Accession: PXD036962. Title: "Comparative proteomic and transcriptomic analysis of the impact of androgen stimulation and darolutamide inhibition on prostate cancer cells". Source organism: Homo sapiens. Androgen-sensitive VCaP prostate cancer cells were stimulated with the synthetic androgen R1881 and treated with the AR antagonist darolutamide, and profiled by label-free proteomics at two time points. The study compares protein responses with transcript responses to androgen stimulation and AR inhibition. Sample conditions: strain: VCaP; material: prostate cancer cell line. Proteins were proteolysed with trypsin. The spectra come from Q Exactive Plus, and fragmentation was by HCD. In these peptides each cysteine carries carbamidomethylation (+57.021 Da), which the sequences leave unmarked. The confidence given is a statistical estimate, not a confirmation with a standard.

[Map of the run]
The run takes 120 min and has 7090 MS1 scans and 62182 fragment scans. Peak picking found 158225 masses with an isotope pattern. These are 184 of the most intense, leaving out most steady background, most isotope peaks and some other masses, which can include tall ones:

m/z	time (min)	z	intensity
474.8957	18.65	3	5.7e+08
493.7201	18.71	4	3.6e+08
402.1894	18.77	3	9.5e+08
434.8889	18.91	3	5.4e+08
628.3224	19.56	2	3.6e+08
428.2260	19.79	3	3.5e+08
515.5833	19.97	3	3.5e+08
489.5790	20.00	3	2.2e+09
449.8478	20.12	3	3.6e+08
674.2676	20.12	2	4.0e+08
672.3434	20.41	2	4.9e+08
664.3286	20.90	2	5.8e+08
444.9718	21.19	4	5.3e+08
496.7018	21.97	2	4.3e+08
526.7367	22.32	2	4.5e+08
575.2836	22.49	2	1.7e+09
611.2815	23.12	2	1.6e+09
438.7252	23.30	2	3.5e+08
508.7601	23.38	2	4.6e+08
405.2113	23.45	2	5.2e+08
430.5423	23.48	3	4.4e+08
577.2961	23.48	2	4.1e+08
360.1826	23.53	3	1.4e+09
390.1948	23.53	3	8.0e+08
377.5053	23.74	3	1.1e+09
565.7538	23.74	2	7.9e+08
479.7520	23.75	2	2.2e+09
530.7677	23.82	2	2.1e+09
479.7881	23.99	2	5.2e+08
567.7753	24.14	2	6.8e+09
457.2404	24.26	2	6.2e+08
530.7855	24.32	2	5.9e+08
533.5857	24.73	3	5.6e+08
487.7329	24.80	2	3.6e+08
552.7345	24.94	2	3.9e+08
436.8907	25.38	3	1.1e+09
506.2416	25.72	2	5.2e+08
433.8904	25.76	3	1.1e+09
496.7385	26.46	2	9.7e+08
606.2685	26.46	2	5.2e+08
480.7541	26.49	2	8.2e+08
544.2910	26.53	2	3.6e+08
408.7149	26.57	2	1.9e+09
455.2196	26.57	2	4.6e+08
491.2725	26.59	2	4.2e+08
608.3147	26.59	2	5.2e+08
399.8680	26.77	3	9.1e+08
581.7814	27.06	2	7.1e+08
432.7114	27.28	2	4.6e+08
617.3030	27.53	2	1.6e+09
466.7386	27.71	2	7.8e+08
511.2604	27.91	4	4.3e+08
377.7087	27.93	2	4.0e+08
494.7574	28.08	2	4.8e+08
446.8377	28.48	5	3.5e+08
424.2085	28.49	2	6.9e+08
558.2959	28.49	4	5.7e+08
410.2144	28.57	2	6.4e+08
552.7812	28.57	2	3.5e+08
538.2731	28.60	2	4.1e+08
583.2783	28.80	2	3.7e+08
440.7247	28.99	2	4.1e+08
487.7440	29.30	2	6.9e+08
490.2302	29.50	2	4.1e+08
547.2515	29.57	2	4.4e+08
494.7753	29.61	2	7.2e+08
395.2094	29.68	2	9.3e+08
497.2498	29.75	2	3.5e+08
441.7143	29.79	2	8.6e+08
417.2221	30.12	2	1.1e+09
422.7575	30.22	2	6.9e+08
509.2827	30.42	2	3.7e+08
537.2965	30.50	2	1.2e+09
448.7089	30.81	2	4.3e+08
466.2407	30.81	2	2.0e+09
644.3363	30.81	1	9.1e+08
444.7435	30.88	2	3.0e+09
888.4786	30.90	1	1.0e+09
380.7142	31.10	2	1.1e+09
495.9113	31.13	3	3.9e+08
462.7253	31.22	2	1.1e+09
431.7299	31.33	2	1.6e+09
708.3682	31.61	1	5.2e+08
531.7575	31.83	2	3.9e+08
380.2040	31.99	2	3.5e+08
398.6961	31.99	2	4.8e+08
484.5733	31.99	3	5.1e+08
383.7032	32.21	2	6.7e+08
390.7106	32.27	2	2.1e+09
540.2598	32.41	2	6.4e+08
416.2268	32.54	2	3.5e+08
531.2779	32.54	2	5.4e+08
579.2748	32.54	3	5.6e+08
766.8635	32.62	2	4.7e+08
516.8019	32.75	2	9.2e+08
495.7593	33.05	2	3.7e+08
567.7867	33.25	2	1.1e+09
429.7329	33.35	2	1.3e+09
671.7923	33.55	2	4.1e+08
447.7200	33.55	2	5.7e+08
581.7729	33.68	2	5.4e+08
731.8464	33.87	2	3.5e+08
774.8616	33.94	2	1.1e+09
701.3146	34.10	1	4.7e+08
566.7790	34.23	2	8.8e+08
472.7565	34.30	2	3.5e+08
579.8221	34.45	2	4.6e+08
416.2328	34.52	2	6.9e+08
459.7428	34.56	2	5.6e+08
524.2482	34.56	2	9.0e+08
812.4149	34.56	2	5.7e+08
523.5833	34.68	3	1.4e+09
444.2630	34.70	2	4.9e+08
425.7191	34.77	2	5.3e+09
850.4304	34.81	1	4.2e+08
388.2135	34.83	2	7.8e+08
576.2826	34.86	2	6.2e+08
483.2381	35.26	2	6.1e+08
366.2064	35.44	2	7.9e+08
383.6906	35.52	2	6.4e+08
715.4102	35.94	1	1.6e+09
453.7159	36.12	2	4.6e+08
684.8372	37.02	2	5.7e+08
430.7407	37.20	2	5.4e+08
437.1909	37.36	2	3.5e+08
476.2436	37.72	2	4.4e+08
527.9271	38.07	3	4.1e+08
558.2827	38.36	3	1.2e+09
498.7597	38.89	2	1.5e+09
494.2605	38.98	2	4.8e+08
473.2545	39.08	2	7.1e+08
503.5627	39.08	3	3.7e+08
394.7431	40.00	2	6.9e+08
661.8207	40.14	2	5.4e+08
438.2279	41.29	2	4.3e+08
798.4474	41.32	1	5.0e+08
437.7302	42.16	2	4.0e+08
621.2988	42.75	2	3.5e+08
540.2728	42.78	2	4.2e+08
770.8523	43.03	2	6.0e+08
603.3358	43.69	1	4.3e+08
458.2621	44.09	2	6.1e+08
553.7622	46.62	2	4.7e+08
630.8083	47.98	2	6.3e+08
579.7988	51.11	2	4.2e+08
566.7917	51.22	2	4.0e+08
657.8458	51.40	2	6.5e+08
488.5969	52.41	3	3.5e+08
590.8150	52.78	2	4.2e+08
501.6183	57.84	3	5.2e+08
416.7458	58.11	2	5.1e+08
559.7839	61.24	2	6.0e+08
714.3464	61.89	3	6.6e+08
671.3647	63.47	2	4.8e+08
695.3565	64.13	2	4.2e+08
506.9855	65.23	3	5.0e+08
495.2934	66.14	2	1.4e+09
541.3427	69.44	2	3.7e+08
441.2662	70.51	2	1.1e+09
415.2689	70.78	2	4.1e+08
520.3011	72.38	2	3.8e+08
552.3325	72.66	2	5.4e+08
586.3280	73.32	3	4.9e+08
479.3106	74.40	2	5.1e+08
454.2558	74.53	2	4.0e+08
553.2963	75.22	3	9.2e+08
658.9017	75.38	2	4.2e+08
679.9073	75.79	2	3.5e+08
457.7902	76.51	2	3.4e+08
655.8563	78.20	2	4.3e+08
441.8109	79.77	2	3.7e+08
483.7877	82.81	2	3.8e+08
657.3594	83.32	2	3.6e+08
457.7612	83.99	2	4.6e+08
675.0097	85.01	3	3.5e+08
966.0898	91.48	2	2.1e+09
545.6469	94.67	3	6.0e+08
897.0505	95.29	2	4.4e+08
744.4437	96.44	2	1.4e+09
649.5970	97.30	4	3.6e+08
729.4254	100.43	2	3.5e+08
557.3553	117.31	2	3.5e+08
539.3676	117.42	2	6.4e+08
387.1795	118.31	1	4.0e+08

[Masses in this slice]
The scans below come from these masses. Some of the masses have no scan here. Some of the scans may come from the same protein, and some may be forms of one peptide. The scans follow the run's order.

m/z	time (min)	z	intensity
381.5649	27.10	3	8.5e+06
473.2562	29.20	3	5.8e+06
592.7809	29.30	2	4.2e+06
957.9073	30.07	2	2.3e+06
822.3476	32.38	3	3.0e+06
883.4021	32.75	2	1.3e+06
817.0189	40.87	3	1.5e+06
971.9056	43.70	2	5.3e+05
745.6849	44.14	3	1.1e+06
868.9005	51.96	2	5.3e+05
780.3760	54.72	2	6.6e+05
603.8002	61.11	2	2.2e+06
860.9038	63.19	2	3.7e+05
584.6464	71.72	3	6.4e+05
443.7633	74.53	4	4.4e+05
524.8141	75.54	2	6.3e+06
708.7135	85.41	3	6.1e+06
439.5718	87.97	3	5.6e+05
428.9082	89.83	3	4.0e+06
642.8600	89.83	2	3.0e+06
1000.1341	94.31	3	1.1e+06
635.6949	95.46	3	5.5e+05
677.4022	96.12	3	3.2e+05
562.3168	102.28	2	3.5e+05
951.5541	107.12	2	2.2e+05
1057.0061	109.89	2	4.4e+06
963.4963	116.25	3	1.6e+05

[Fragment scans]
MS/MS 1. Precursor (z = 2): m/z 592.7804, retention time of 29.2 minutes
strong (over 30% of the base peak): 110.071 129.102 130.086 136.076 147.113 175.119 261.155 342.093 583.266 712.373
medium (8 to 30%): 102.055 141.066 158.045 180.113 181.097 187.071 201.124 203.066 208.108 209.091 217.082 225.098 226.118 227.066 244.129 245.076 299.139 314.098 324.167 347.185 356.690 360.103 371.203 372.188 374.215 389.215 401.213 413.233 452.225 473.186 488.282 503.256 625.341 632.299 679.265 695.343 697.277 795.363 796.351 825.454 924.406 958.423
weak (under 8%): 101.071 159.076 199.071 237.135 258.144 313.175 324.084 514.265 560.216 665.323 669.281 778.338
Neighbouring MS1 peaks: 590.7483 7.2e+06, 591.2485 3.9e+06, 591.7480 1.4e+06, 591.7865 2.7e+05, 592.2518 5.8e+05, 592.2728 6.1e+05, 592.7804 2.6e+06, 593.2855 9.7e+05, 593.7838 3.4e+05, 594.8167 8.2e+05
Best hit: (fo)-ESDLSHVQNK, 0.90
Source protein: Heterogeneous nuclear ribonucleoprotein R (HNRNPR, O43390)
Explained peaks:
101.071  imm. Q
102.055  imm. E
110.071  imm. H
129.102  y1-H2O
130.086  y1-NH3
147.113  y1
158.045  b1
201.124  internal LS
203.066  internal SD
217.082  a2
225.098  internal SH
227.066  b2-H2O
237.135  internal HV
244.129  y2-NH3
245.076  b2
261.155  y2
313.175  y5++
324.167  internal SHV
342.093  b3-H2O
356.690  y6++
360.103  b3
371.203  y3-H2O
372.188  y3-NH3
389.215  y3
413.233  y7++
452.225  internal SHVQ
473.186  b4
488.282  y4
514.265  y9++
560.216  b5
625.341  y5
669.281  a6
679.265  b6-H2O
695.343  y6-NH3
697.277  b6
712.373  y6
778.338  b7-H2O
796.351  b7
825.454  y7
924.406  b8

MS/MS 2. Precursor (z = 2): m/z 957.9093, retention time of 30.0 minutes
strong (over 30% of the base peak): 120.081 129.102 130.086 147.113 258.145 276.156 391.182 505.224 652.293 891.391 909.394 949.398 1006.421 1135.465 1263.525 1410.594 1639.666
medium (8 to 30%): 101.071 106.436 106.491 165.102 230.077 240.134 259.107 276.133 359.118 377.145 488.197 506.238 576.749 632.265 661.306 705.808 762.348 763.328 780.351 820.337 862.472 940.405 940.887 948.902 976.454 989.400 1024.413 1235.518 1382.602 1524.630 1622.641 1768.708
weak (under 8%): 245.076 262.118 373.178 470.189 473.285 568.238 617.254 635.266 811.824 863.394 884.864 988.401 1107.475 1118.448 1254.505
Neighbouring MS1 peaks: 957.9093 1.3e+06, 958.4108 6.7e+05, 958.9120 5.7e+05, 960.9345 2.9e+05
Best hit: FQNDRTEDEQFNDEK, 0.99
Source protein: Calcium-binding protein 39 (CAB39, Q9Y376)
Explained peaks:
101.071  imm. Q
120.081  imm. F
129.102  y1-H2O
130.086  y1-NH3
147.113  y1
230.077  internal ND
245.076  internal ED
258.145  y2-H2O
259.107  b2-NH3
262.118  internal FN
276.133  b2
276.156  y2
359.118  internal NDE
373.178  y3-H2O
377.145  internal FND
391.182  y3
488.197  y4-NH3
505.224  y4
568.238  b9++
632.265  b10++
635.266  y5-NH3
652.293  y5
661.306  b5
705.808  b11++
762.348  b6
763.328  y12++
780.351  y6
811.824  b13-NH3++
820.337  b13++
863.394  a7
884.864  b14++
891.391  b7
909.394  y7
948.902  prec-H2O++
949.398  prec-NH3++
988.401  b8-H2O
989.400  b8-NH3
1006.421  b8
1024.413  y8
1107.475  a9
1118.448  b9-NH3
1135.465  b9
1254.505  y10
1263.525  b10
1382.602  a11
1410.594  b11
1524.630  b12
1622.641  b13-NH3
1639.666  b13
1768.708  b14

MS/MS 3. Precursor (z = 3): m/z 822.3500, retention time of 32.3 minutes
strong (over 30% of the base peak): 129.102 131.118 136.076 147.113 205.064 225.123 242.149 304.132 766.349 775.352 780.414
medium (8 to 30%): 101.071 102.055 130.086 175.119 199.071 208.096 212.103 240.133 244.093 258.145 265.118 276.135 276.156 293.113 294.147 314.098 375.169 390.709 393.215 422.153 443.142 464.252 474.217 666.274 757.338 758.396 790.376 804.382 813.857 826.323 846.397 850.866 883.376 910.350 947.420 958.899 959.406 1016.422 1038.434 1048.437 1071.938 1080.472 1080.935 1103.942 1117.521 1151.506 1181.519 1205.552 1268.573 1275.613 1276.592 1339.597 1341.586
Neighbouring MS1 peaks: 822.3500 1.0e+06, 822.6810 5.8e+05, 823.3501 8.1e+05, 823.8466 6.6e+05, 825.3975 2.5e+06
Best hit: LQQDSEIM(ox)ESSYKEDQM(ox)DEK, 0.90
Source protein: GPI-anchor transamidase (PIGK, Q92643)
Explained peaks:
101.071  imm. Q
102.055  imm. E
129.102  y1-H2O
130.086  y1-NH3
136.076  imm. Y
147.113  y1
225.123  b2-NH3
242.149  b2
258.145  y2-H2O
276.156  y2
474.217  y4-CH4SO
666.274  y5
826.323  y13++
910.350  y7
1016.422  y17-CH4SO++
1038.434  y8
1048.437  y17++
1103.942  y18-NH3++

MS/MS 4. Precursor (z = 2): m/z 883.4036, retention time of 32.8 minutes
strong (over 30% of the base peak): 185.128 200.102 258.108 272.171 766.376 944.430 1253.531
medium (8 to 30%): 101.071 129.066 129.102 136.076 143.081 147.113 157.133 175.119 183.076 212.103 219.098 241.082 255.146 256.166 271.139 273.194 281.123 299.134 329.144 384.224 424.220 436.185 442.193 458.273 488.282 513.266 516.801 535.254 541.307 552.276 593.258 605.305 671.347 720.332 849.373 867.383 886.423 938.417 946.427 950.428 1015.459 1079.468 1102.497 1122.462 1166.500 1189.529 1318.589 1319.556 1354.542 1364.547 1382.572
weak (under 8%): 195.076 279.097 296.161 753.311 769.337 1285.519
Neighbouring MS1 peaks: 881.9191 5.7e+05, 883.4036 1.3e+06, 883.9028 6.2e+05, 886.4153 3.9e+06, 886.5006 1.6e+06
Best hit: LAAQESSETEDM(ox)SVPR, 0.99
Source protein: WASH complex subunit 2A (WASHC2A, Q641Q2)
Explained peaks:
101.071  imm. Q
157.133  a2
175.119  y1
185.128  b2
255.146  y2-NH3
256.166  b3
271.139  internal AAQ
272.171  y2
329.144  internal AQE
384.224  b4
458.273  y4
513.266  b5
541.307  y5-CH4SO
605.305  y5
720.332  y6
849.373  y7
886.423  y8-CH4SO
950.428  y8
1079.468  y9
1102.497  y10-CH4SO
1166.500  y10
1189.529  y11-CH4SO
1253.531  y11
1382.572  y12

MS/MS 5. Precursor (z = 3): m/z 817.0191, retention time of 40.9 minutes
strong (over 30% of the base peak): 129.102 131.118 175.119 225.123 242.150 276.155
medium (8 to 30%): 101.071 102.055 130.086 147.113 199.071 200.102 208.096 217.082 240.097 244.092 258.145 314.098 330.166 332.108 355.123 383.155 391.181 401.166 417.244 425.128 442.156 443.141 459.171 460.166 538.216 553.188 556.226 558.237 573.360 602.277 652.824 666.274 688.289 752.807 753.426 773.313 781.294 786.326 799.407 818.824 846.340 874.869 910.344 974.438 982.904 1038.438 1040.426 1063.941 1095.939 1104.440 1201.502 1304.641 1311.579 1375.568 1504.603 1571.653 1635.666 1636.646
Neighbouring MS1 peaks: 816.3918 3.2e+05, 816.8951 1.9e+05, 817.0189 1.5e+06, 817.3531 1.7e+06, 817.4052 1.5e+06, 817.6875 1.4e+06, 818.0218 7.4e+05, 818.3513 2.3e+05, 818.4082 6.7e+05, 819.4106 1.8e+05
Relative to scan 3, this peptide measures about 15.99 Da lighter. Recurring here: scan 3's b2, y1, y2, y5, y7 and y8. Moved by the same mass, divided by the ion's charge: scan 3's y17++ to 1040.426.
Best hit: LQQDSEIMESSYKEDQM(ox)DEK, 0.99
Source protein: GPI-anchor transamidase (PIGK, Q92643)
Explained peaks:
101.071  imm. Q
102.055  imm. E
129.102  y1-H2O
130.086  y1-NH3
147.113  y1
225.123  b2-NH3
242.150  b2
258.145  y2-H2O
276.155  y2
314.098  internal DSE-H2O
330.166  internal SEI
332.108  internal DSE
391.181  y3
460.166  internal QDSE
538.216  y4
602.277  y5-CH4SO
666.274  y5
688.289  y11++
752.807  y12++
781.294  y6
846.340  y7-CH4SO
874.869  y14++
910.344  y7
974.438  y8-CH4SO
982.904  y16++
1038.438  y8
1040.426  y17++
1095.939  y18-NH3++
1104.440  y18++
1201.502  y9
1375.568  y11
1504.603  y12
1571.653  y13-CH4SO

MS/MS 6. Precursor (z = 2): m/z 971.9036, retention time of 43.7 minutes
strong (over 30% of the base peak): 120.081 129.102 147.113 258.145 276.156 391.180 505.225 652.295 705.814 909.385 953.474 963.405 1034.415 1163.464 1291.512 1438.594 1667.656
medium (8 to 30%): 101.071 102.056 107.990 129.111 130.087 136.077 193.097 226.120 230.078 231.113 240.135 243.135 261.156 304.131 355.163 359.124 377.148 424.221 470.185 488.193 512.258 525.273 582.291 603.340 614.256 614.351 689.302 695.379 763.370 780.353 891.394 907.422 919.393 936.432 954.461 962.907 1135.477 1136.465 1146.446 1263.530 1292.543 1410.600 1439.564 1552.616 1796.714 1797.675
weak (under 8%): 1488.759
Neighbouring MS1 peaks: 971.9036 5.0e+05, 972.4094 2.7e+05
Compared with scan 2, the neutral mass is about 27.99 Da heavier. The peaks in common include scan 2's y1, y2, y3, y4, y5, y6 and y7. Moved by the same mass: that scan's b5 to 689.302, b7 to 919.393, b8 to 1034.415, b9 to 1163.464, b10 to 1291.512.
Best hit: (fo)-FQNDRTEDEQFNDEK, 0.85
Source protein: Calcium-binding protein 39 (CAB39, Q9Y376)
Explained peaks:
101.071  imm. Q
102.056  imm. E
120.081  imm. F
129.102  y1-H2O
130.087  y1-NH3
147.113  y1
230.078  internal ND
258.145  y2-H2O
276.156  y2
304.131  b2
377.148  internal FND
391.180  y3
488.193  y4-NH3
505.225  y4
652.295  y5
689.302  b5
705.814  y11++
780.353  y6
891.394  y7-H2O
909.385  y7
919.393  b7
962.907  prec-H2O++
963.405  prec-NH3++
1034.415  b8
1146.446  b9-NH3
1163.464  b9
1263.530  a10
1291.512  b10
1410.600  y11
1438.594  b11
1552.616  b12
1667.656  b13
1796.714  b14

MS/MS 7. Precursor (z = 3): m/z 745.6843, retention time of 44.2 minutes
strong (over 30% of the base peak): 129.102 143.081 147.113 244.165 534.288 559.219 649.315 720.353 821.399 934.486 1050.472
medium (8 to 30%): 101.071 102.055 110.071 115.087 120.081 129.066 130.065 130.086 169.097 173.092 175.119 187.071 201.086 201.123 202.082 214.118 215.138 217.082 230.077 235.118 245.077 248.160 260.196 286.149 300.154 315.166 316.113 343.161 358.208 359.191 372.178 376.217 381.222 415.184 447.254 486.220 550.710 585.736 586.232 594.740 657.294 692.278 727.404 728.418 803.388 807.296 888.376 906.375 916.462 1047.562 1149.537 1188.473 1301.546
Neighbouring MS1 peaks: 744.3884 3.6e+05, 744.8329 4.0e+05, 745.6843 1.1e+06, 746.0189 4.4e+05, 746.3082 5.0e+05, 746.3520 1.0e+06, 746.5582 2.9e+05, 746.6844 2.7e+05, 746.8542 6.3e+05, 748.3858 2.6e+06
Best hit: NDGKNQDTEDALLTADSAQTK, 0.99
Source protein: Zinc finger protein 217 (ZNF217, O75362)
Explained peaks:
101.071  imm. Q
102.055  imm. E
129.102  y1-H2O
130.086  y1-NH3
147.113  y1
173.092  internal TA
187.071  internal DA
202.082  a2
215.138  internal LT
217.082  internal DT
230.077  b2
245.077  internal ED
248.160  y2
300.154  internal DAL
316.113  internal EDA
358.208  y3-H2O
359.191  y3-NH3
376.217  y3
447.254  y4
534.288  y5
550.710  b10-NH3++
559.219  b10++
585.736  b11-H2O++
586.232  b11-NH3++
594.740  b11++
649.315  y6
657.294  b6
720.353  y7
803.388  y8-H2O
821.399  y8
916.462  y9-H2O
934.486  y9
1047.562  y10
1188.473  b11
1301.546  b12

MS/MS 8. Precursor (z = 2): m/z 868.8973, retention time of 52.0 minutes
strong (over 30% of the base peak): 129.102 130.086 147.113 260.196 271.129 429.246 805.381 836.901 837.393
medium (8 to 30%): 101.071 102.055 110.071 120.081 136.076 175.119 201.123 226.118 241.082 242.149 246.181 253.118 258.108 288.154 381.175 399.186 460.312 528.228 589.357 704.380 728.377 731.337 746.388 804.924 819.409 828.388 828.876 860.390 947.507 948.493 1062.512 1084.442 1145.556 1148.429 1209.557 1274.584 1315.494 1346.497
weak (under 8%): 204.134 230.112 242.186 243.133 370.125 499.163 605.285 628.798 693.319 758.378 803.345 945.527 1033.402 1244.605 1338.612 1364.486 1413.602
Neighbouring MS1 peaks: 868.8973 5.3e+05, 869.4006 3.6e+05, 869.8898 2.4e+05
Best hit: (fo)-ELQEM(ox)DKDDESLIK, 0.80
Source protein: Rho GDP-dissociation inhibitor 2 (ARHGDIB, P52566), if the peptide is right
Explained peaks:
101.071  imm. Q
102.055  imm. E
129.102  y1-H2O
130.086  y1-NH3
147.113  y1
201.123  internal SL
230.112  internal QE-CO
242.149  internal LQ
242.186  y2-H2O
243.133  a2
253.118  b2-H2O
258.108  internal QE
260.196  y2
271.129  b2
381.175  b3-H2O
399.186  b3
460.312  y4
528.228  b4
589.357  y5
605.285  y10++
704.380  y6
819.409  y7
836.901  prec-CH4SO++
860.390  prec-NH3++
947.507  y8
1033.402  b8
1084.442  b9-CH4SO
1148.429  b9
1209.557  y10
1338.612  y11
1346.497  b11-H2O
1413.602  b12-CH4SO

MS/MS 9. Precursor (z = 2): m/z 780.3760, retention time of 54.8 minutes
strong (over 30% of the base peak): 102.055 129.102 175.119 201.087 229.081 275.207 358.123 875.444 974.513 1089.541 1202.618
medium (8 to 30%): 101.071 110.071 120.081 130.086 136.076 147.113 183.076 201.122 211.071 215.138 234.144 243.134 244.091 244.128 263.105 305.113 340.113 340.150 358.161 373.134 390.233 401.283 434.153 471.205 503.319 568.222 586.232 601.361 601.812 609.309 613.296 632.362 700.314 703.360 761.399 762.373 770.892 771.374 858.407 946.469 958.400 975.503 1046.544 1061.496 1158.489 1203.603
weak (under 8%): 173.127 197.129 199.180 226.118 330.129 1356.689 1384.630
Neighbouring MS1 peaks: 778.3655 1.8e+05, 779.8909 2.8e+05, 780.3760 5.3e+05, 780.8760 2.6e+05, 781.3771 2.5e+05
Best hit: (fo)-EAELDVNEELDKK, 0.85
Source protein: Platelet-activating factor acetylhydrolase IB subunit beta (PAFAH1B1, P43034)
Explained peaks:
102.055  imm. E
129.102  y1-H2O
130.086  y1-NH3
147.113  y1
201.087  a2
211.071  b2-H2O
215.138  internal EL-CO
229.081  b2
243.134  internal EL
244.091  internal NE
244.128  internal DK
275.207  y2
330.129  a3
340.113  b3-H2O
340.150  internal ELD-H2O
358.123  b3
358.161  internal ELD
373.134  internal NEE
390.233  y3
471.205  b4
503.319  y4
568.222  b5-H2O
586.232  b5
601.812  y10++
632.362  y5
761.399  y6
771.374  prec-H2O++
858.407  y7-NH3
875.444  y7
974.513  y8
1089.541  y9
1202.618  y10

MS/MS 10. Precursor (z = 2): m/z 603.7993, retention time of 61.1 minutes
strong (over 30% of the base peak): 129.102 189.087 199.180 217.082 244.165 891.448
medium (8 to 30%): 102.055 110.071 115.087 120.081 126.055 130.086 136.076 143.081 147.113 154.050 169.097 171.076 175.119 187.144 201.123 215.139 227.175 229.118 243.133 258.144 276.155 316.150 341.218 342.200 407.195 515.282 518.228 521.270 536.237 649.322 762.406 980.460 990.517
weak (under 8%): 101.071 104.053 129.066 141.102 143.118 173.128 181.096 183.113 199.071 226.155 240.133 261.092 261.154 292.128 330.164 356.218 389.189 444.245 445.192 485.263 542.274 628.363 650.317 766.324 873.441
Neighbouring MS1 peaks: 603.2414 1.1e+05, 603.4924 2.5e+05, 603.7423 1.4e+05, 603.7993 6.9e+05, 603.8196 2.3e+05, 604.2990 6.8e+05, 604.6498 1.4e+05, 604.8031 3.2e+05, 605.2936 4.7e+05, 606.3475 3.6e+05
Best hit: SEVELLEMEK, 0.99
Source protein: MORC family CW-type zinc finger protein 3 (MORC3, Q14149)
Explained peaks:
102.055  imm. E
104.053  imm. M
129.102  y1-H2O
130.086  y1-NH3
147.113  y1
189.087  a2
199.071  b2-H2O
199.180  internal LL-CO
201.123  internal EV-CO
215.139  internal EL-CO
217.082  b2
227.175  internal LL
229.118  internal EV
243.133  internal EL
258.144  y2-H2O
261.092  internal EM
276.155  y2
316.150  b3
342.200  internal VEL
356.218  internal ELL
389.189  y3-H2O
407.195  y3
445.192  b4
485.263  internal ELLE
518.228  y4-H2O
536.237  y4
649.322  y5
762.406  y6
873.441  y7-H2O
891.448  y7
990.517  y8

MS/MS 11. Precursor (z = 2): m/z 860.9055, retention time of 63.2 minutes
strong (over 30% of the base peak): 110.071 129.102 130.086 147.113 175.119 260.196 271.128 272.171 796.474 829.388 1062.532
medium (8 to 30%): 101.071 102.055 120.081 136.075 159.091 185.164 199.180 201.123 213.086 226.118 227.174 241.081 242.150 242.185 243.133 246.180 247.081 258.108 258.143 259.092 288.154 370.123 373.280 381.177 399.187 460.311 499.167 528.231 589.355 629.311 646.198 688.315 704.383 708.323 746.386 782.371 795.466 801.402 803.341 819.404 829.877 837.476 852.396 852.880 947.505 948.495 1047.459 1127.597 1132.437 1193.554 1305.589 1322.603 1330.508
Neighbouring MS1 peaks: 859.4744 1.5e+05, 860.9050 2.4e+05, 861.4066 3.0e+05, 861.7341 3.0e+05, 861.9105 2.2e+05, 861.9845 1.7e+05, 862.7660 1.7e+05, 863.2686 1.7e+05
Best hit: (fo)-ELQEMDKDDESLIK, 0.90
Source protein: Rho GDP-dissociation inhibitor 2 (ARHGDIB, P52566)
Explained peaks:
101.071  imm. Q
102.055  imm. E
129.102  y1-H2O
130.086  y1-NH3
147.113  y1
199.180  internal LI-CO
201.123  internal SL
227.174  internal LI
242.150  internal LQ
242.185  y2-H2O
243.133  a2
258.108  internal QE
260.196  y2
271.128  b2
373.280  y3
381.177  b3-H2O
399.187  b3
460.311  y4
528.231  b4
589.355  y5
704.383  y6
782.371  y13++
801.402  y7-H2O
819.404  y7
852.396  prec-NH3++
947.505  y8
1062.532  y9
1132.437  b9
1193.554  y10
1305.589  y11-NH3
1322.603  y11
1330.508  b11-H2O

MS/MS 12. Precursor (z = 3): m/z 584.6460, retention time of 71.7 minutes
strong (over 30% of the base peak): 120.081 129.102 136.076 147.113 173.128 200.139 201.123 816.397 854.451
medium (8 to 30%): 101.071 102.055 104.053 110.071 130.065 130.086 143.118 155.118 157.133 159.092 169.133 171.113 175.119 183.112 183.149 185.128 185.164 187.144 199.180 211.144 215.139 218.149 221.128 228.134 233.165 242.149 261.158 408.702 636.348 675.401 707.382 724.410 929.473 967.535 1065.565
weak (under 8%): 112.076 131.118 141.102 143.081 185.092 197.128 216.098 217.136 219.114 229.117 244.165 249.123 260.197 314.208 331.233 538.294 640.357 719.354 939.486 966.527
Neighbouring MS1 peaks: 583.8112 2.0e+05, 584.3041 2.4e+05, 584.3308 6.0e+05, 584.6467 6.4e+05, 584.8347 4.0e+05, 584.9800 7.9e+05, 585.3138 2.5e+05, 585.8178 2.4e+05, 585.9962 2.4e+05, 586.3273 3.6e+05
Best hit: NLMNTLNNLHQQLAK, 0.99
Source protein: C-myc promoter-binding protein (DENND4A, Q7Z401)
Explained peaks:
101.071  imm. Q
104.053  imm. M
110.071  imm. H
129.102  y1-H2O
130.086  y1-NH3
147.113  y1
200.139  a2
201.123  y2-NH3
218.149  y2
228.134  b2
314.208  y3-NH3
331.233  y3
640.357  y11++
707.382  y6-NH3
724.410  y6
1065.565  y9

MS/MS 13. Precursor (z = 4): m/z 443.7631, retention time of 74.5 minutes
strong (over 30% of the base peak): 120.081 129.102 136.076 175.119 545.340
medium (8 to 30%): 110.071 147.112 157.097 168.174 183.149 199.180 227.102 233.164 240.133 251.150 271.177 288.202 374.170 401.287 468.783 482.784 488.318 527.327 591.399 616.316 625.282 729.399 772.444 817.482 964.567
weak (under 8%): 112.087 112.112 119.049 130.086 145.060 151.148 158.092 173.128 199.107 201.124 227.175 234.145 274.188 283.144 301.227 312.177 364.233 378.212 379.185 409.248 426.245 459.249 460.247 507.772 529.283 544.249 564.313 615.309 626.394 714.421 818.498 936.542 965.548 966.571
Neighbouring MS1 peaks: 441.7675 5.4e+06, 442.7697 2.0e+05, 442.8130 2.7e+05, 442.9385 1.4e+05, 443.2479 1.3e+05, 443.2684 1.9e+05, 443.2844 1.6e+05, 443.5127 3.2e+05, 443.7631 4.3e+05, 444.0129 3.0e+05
Best hit: KVLHIPEFYVGSILR with an M+1 precursor, 0.99
Source protein: Large ribosomal subunit protein bL19m (MRPL19, P49406)
Explained peaks:
110.071  imm. H
112.087  imm. R-NH3
120.081  imm. F
129.102  internal VG-CO
136.076  imm. Y
145.060  internal GS
157.097  internal VG
158.092  y1-NH3
173.128  internal SI-CO
175.119  y1
199.107  internal PE-CO
199.180  internal IL-CO
201.124  internal SI
227.102  internal PE
227.175  internal IL
251.150  internal LH
271.177  y2-NH3
288.202  y2
364.233  internal LHI
374.170  internal PEF
401.287  y3
409.248  b7++
482.784  b8++
488.318  y4
527.327  y5-H2O
545.340  y5
564.313  b9++
591.399  b5
626.394  y6-H2O
772.444  y13++
817.482  b7
964.567  b8

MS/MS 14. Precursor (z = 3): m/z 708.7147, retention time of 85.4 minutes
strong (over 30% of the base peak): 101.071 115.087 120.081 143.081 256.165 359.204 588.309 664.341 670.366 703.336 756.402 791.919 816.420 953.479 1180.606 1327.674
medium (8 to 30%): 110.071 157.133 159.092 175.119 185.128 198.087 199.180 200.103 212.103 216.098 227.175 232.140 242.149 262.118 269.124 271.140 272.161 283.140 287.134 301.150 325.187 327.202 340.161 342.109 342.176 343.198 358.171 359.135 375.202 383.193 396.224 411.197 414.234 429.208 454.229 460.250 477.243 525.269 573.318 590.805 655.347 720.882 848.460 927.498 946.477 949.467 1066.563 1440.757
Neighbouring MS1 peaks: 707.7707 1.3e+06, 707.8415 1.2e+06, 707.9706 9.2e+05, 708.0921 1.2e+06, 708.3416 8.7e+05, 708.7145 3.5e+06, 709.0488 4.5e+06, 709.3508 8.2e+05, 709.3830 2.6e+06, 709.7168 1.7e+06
Best hit: AAQSALAAIFNLHLDQTPSR, 0.99
Source protein: Double-stranded RNA-specific editase 1 (ADARB1, P78563)
Explained peaks:
101.071  imm. Q
110.071  imm. H
115.087  a2
120.081  imm. F
143.081  b2
157.133  internal AL-CO
175.119  y1
185.128  internal AL
198.087  internal QS-H2O
200.103  internal AQ
216.098  internal QS
256.165  internal ALA
262.118  internal FN
269.124  internal AQS-H2O
271.140  b3
272.161  internal SAL
287.134  internal AQS
327.202  internal ALAA
340.161  b4-H2O
342.176  y3-NH3
343.198  internal SALA
358.171  b4
359.204  y3
375.202  internal IFN
411.197  b5-H2O
429.208  b5
460.250  y4
477.243  y8++
525.269  b6-NH3
588.309  y5
590.805  y10++
664.341  y11++
703.336  y6
720.882  y12++
756.402  y13++
791.919  y14++
816.420  y7
848.460  y15++
927.498  y17++
953.479  y8
1066.563  y9
1180.606  y10
1327.674  y11
1440.757  y12

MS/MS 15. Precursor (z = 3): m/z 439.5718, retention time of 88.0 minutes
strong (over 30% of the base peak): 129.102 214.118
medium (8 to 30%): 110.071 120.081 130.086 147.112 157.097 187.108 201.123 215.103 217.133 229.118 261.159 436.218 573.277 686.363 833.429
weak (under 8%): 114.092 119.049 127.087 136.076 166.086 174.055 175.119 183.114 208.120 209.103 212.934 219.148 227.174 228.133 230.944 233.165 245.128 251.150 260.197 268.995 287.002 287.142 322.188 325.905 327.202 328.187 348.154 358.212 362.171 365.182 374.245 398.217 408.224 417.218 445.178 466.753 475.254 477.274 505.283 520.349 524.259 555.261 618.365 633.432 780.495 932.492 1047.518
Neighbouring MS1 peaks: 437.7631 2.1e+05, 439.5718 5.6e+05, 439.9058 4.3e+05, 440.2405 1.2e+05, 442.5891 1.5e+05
Best hit: GVIDVFLHAW(diox)K, 0.90
Source protein: Endoplasmic reticulum mannosyl-oligosaccharide 1,2-alpha-mannosidase (MAN1B1, Q9UKM7)
Explained peaks:
110.071  imm. H
120.081  imm. F
129.102  a2
130.086  y1-NH3
147.112  y1
157.097  b2
187.108  internal DV-CO
201.123  internal ID-CO
209.103  internal HA
215.103  internal DV
229.118  internal ID
233.165  internal FL-CO
251.150  internal LH
261.159  internal FL
287.142  y4++
322.188  internal LHA
328.187  internal VID
348.154  y2-NH3
362.171  internal DVF
365.182  y2
398.217  internal FLH
417.218  y6++
436.218  y3
466.753  y7++
475.254  internal IDVF
573.277  y4
686.363  y5
833.429  y6
932.492  y7
1047.518  y8

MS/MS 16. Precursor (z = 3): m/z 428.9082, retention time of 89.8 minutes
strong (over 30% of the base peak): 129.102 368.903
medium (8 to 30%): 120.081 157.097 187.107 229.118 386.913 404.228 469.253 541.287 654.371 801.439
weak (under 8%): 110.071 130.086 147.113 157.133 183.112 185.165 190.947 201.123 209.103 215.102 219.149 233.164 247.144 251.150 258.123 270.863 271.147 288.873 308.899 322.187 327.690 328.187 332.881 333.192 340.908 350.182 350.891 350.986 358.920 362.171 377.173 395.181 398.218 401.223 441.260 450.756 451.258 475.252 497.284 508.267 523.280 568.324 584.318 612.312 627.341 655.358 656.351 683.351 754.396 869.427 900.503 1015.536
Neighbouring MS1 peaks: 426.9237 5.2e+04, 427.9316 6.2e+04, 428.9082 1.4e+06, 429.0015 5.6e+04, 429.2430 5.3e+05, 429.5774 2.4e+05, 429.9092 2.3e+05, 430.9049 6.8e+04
Relative to scan 15, this peptide measures about 31.99 Da lighter. Recurring here: scan 15's b2 and y1. Moved by the same mass, divided by the ion's charge: that scan's y2 to 333.192, y3 to 404.228, y4 to 541.287, y4++ to 271.147, y5 to 654.371.
Best hit: GVIDVFLHAWK, 0.99
Source protein: Endoplasmic reticulum mannosyl-oligosaccharide 1,2-alpha-mannosidase (MAN1B1, Q9UKM7)
Explained peaks:
110.071  imm. H
120.081  imm. F
129.102  a2
130.086  y1-NH3
147.113  y1
157.097  b2
187.107  internal DV-CO
201.123  internal ID-CO
209.103  internal HA
215.102  internal DV
219.149  internal VF-CO
229.118  internal ID
247.144  internal VF
251.150  internal LH
258.123  internal AW
271.147  y4++
322.187  internal LHA
327.690  y5++
328.187  internal VID
333.192  y2
362.171  internal DVF
395.181  internal HAW
398.218  internal FLH
401.223  y6++
404.228  y3
450.756  y7++
451.258  y7++ isotope
469.253  internal FLHA
475.252  internal IDVF
497.284  internal VFLH
508.267  y8++
523.280  y4-H2O
541.287  y4
654.371  y5
801.439  y6
900.503  y7
1015.536  y8

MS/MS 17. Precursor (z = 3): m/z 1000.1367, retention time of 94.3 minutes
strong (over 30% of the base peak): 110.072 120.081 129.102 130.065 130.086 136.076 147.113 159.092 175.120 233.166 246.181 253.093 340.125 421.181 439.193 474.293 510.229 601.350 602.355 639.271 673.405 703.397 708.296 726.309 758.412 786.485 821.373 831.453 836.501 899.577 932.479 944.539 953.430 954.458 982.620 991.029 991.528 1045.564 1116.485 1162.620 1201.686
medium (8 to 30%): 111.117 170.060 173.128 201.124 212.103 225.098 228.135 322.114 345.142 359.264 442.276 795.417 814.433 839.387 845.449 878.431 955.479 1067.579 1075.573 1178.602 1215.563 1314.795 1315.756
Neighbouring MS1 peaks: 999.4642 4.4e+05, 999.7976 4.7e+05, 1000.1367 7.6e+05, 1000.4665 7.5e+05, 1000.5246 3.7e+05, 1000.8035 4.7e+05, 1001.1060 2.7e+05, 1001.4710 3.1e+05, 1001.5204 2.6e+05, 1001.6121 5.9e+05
Best hit: DHSVAESLNYVASWNM(ox)SM(ox)LQTQDLVK, 0.98
Source protein: Delta(3,5)-Delta(2,4)-dienoyl-CoA isomerase, mitochondrial (ECH1, Q13011)
Explained peaks:
110.072  imm. H
129.102  y1-H2O
130.086  y1-NH3
136.076  imm. Y
147.113  y1
159.092  imm. W
173.128  internal SL-CO
201.124  internal SL
225.098  a2
228.135  internal LN
246.181  y2
253.093  b2
322.114  b3-H2O
340.125  b3
345.142  internal TQD
359.264  y3
421.181  b4-H2O
439.193  b4
474.293  y4
510.229  b5
602.355  y5
639.271  b6
703.397  y6
708.296  b7-H2O
726.309  b7
814.433  y7-NH3
821.373  b8-H2O
831.453  y7
839.387  b8
944.539  y8
953.430  b9
1116.485  b10
1178.602  y10
1215.563  b11

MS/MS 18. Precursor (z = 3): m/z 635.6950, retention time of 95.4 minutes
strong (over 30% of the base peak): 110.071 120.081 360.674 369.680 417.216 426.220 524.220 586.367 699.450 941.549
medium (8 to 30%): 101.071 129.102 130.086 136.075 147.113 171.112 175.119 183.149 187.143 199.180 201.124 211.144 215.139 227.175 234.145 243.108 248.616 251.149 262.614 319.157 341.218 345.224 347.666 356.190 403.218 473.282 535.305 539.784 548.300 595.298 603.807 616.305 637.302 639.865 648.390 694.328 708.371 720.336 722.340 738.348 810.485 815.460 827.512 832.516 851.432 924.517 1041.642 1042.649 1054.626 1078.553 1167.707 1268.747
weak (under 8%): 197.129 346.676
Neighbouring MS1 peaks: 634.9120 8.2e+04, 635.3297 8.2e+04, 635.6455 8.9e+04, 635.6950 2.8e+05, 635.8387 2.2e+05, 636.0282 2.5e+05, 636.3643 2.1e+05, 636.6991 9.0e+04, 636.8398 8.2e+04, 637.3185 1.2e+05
Best hit: (fo)-RDSHLTLLNQLLQGLR, 0.80
Source protein: Large ribosomal subunit protein bL17m (MRPL17, Q9NRX2), if the peptide is right
Explained peaks:
101.071  imm. Q
110.071  imm. H
171.112  internal GL
175.119  y1
187.143  internal LT-CO
197.129  internal LT-H2O
199.180  internal LL-CO
215.139  internal LT
227.175  internal LL
243.108  internal NQ
251.149  internal HL
262.614  b4++
319.157  b5++
341.218  internal LLN
345.224  y3
356.190  internal LNQ
360.674  b6-H2O++
369.680  b6++
417.216  b7-H2O++
426.220  b7++
473.282  y4
524.220  b4
539.784  b9++
586.367  y5
595.298  b10-NH3++
603.807  b10++
637.302  b5
699.450  y6
720.336  b6-H2O
738.348  b6
810.485  y7-NH3
827.512  y7
851.432  b7
924.517  y8-NH3
941.549  y8
1054.626  y9
1078.553  b9
1167.707  y10
1268.747  y11

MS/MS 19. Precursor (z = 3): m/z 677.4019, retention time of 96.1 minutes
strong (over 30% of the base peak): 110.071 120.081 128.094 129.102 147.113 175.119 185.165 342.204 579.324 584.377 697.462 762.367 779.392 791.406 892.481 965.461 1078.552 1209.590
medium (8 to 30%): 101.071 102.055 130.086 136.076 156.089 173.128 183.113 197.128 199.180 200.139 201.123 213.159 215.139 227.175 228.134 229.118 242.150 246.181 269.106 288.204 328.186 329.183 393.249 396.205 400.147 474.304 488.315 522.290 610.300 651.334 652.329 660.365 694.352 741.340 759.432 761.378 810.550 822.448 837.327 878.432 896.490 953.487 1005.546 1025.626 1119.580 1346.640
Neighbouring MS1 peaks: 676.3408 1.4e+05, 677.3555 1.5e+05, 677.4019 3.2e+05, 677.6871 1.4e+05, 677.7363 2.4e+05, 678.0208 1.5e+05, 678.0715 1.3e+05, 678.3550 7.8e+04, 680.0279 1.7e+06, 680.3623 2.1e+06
Best hit: KQTLILLTNLLQEEFVK, 0.99
Source protein: Condensin-2 complex subunit D3 (NCAPD3, P42695)
Explained peaks:
101.071  imm. Q
102.055  imm. E
120.081  b2-H2O++
129.102  y1-H2O
130.086  y1-NH3
147.113  y1
197.128  y3++
246.181  y2
329.183  internal LTN
393.249  y3
522.290  y4
584.377  b5
651.334  y5
697.462  b6
761.378  y6-H2O
762.367  y6-NH3
779.392  y6
810.550  b7
892.481  y7
1025.626  b9
Likely co-fragmented peptide: VLDLLMHMLSSPDYQIR [z=3] - y1 175.119, b2 213.159, y2 288.204, b3 328.186, y4 579.324, y5 694.352, y6 791.406, b7 822.448, y7 878.432, y9 1078.552, y10 1209.590

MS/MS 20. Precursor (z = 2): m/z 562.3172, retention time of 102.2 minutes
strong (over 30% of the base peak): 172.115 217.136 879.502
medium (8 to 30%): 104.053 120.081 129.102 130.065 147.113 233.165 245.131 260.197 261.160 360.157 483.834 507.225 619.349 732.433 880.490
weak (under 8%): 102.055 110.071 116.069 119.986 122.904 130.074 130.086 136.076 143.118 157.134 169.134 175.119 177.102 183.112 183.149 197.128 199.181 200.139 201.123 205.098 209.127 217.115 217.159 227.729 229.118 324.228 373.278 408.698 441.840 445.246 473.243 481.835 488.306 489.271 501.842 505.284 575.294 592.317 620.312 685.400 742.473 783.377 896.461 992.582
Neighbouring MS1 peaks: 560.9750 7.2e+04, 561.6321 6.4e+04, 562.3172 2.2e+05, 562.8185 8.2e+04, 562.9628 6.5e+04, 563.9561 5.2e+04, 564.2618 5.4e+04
Best hit: MIFLMDLLK, 0.99
Source protein: DNA excision repair protein ERCC-6-like (ERCC6L, Q2NKX8)
Explained peaks:
104.053  imm. M
120.081  imm. F
129.102  y1-H2O
130.086  y1-NH3
147.113  y1
201.123  internal DL-CO
217.136  a2
229.118  internal DL
233.165  internal IF-CO
245.131  b2
260.197  y2
261.160  internal IF
360.157  internal LMD
373.278  y3
473.243  internal LMDL
488.306  y4
505.284  b4
507.225  internal FLMD
619.349  y5
732.433  y6
879.502  y7
992.582  y8

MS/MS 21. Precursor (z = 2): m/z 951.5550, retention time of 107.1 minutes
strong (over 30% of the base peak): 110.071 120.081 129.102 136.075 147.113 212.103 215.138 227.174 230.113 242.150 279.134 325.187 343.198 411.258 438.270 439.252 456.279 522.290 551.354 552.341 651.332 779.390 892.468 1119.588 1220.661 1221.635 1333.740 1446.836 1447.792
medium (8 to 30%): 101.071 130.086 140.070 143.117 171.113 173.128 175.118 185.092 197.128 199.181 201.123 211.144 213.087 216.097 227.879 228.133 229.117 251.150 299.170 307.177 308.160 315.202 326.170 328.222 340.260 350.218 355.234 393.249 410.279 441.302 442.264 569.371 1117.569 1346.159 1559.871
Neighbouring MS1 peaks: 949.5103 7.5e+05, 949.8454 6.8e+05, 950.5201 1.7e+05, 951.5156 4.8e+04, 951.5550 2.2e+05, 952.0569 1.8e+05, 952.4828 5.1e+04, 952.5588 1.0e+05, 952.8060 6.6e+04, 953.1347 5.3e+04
Against scan 19, this peptide measures about 128.09 Da lighter. Shared peaks include scan 19's y1, y3, y4, y5, y6 and y7. Shifted by that mass: scan 19's b5 to 456.279 (b4 here), b6 to 569.371 (b5 here).
Best hit: QTLILLTNLLQEEFVK, 0.99
Source protein: Condensin-2 complex subunit D3 (NCAPD3, P42695)
Explained peaks:
101.071  a1
120.081  imm. F
129.102  y1-H2O
130.086  y1-NH3
147.113  y1
197.128  internal TL-H2O
199.181  internal LI-CO
212.103  b2-H2O
213.087  b2-NH3
215.138  internal TL
216.097  internal TN
227.174  internal LI
228.133  internal NL
230.113  b2
242.150  internal LQ
315.202  a3
325.187  b3-H2O
326.170  b3-NH3
328.222  internal TLI
340.260  internal LIL
343.198  b3
355.234  internal LLQ
393.249  y3
438.270  b4-H2O
439.252  b4-NH3
442.264  internal LLTN
456.279  b4
522.290  y4
551.354  b5-H2O
552.341  b5-NH3
569.371  b5
651.332  y5
779.390  y6
892.468  y7
1119.588  y9
1220.661  y10
1333.740  y11
1446.836  y12

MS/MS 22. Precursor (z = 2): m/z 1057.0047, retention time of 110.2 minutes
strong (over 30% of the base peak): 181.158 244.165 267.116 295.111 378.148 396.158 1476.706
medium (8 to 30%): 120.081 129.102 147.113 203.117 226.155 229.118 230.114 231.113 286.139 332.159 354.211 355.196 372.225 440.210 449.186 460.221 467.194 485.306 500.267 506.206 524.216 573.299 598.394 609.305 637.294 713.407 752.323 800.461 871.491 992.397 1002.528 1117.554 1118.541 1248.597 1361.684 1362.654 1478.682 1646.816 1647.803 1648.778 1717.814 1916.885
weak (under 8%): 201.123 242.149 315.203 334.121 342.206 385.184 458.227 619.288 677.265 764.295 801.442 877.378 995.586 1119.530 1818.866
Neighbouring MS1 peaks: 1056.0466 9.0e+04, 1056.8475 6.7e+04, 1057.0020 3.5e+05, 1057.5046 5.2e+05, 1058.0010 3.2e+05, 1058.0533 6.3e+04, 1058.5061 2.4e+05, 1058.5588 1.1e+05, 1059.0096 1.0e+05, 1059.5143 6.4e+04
Best hit: M(ox)FTAGIDLMDMASDILQPK, 0.99
Source protein: Delta(3,5)-Delta(2,4)-dienoyl-CoA isomerase, mitochondrial (ECH1, Q13011)
Explained peaks:
120.081  imm. F
129.102  y1-H2O
147.113  y1
201.123  internal ID-CO
226.155  y2-H2O
229.118  internal ID
230.114  internal TAG
231.113  b2-CH4SO
242.149  internal LQ
244.165  y2
267.116  a2
286.139  internal GID
295.111  b2
332.159  b3-CH4SO
354.211  y3-H2O
355.196  y3-NH3
372.225  y3
378.148  b3-H2O
396.158  b3
449.186  b4-H2O
460.221  b5-CH4SO
467.194  b4
485.306  y4
506.206  b5-H2O
524.216  b5
573.299  b6-CH4SO
598.394  y5
609.305  a6
619.288  b6-H2O
637.294  b6
713.407  y6
752.323  b7
800.461  y7
871.491  y8
1002.528  y9
1117.554  y10
1248.597  y11
1361.684  y12
1476.706  y13
1646.816  y15
1818.866  y17

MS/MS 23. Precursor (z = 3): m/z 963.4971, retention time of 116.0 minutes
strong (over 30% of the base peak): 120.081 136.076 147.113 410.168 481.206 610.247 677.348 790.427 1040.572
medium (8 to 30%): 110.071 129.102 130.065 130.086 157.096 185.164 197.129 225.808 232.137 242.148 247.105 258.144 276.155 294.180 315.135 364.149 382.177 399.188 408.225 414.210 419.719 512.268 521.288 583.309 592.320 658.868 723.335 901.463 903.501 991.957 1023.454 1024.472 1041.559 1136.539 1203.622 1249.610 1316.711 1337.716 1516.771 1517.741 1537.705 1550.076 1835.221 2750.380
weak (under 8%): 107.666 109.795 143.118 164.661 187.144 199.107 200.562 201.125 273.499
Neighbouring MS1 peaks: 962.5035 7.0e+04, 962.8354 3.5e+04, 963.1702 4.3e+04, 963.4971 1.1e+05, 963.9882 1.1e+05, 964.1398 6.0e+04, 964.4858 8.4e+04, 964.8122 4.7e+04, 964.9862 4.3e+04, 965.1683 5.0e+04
Best hit: unknown

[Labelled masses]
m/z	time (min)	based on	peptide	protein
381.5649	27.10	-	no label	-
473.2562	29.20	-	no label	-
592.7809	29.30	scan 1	(fo)-ESDLSHVQNK	HNRNPR
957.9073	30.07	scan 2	FQNDRTEDEQFNDEK	CAB39
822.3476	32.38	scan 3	LQQDSEIM(ox)ESSYKEDQM(ox)DEK	PIGK
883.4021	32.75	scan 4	LAAQESSETEDM(ox)SVPR	WASHC2A
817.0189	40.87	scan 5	LQQDSEIMESSYKEDQM(ox)DEK	PIGK
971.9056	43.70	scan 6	(fo)-FQNDRTEDEQFNDEK	CAB39
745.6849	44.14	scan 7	NDGKNQDTEDALLTADSAQTK	ZNF217
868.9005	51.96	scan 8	(fo)-ELQEM(ox)DKDDESLIK (uncertain)	ARHGDIB, if the peptide is right
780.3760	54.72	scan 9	(fo)-EAELDVNEELDKK	PAFAH1B1
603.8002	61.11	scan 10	SEVELLEMEK	MORC3
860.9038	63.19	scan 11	(fo)-ELQEMDKDDESLIK	ARHGDIB
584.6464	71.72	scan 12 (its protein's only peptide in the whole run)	NLMNTLNNLHQQLAK	DENND4A (rests on one peptide)
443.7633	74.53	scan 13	KVLHIPEFYVGSILR with an M+1 precursor	MRPL19
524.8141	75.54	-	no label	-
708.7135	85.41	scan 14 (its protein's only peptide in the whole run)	AAQSALAAIFNLHLDQTPSR	ADARB1 (rests on one peptide)
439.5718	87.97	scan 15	GVIDVFLHAW(diox)K	MAN1B1
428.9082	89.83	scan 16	GVIDVFLHAWK	MAN1B1
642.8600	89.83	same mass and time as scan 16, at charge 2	GVIDVFLHAWK	MAN1B1
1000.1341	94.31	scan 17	DHSVAESLNYVASWNM(ox)SM(ox)LQTQDLVK	ECH1
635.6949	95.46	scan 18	(fo)-RDSHLTLLNQLLQGLR (uncertain)	MRPL17, if the peptide is right
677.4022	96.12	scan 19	KQTLILLTNLLQEEFVK	NCAPD3
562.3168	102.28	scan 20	MIFLMDLLK	ERCC6L
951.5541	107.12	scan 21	QTLILLTNLLQEEFVK	NCAPD3
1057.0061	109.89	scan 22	M(ox)FTAGIDLMDMASDILQPK	ECH1
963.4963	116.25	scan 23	no label	-

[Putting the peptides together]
- Scans 17 and 22: 2 peptides of Delta(3,5)-Delta(2,4)-dienoyl-CoA isomerase, mitochondrial (ECH1, Q13011). These scans cover residues 113-131 and 284-309 of its 328 residues.
- Scans 19 and 21: 2 peptides of Condensin-2 complex subunit D3 (NCAPD3, P42695). These scans cover residues 996-1012 of its 1498 residues.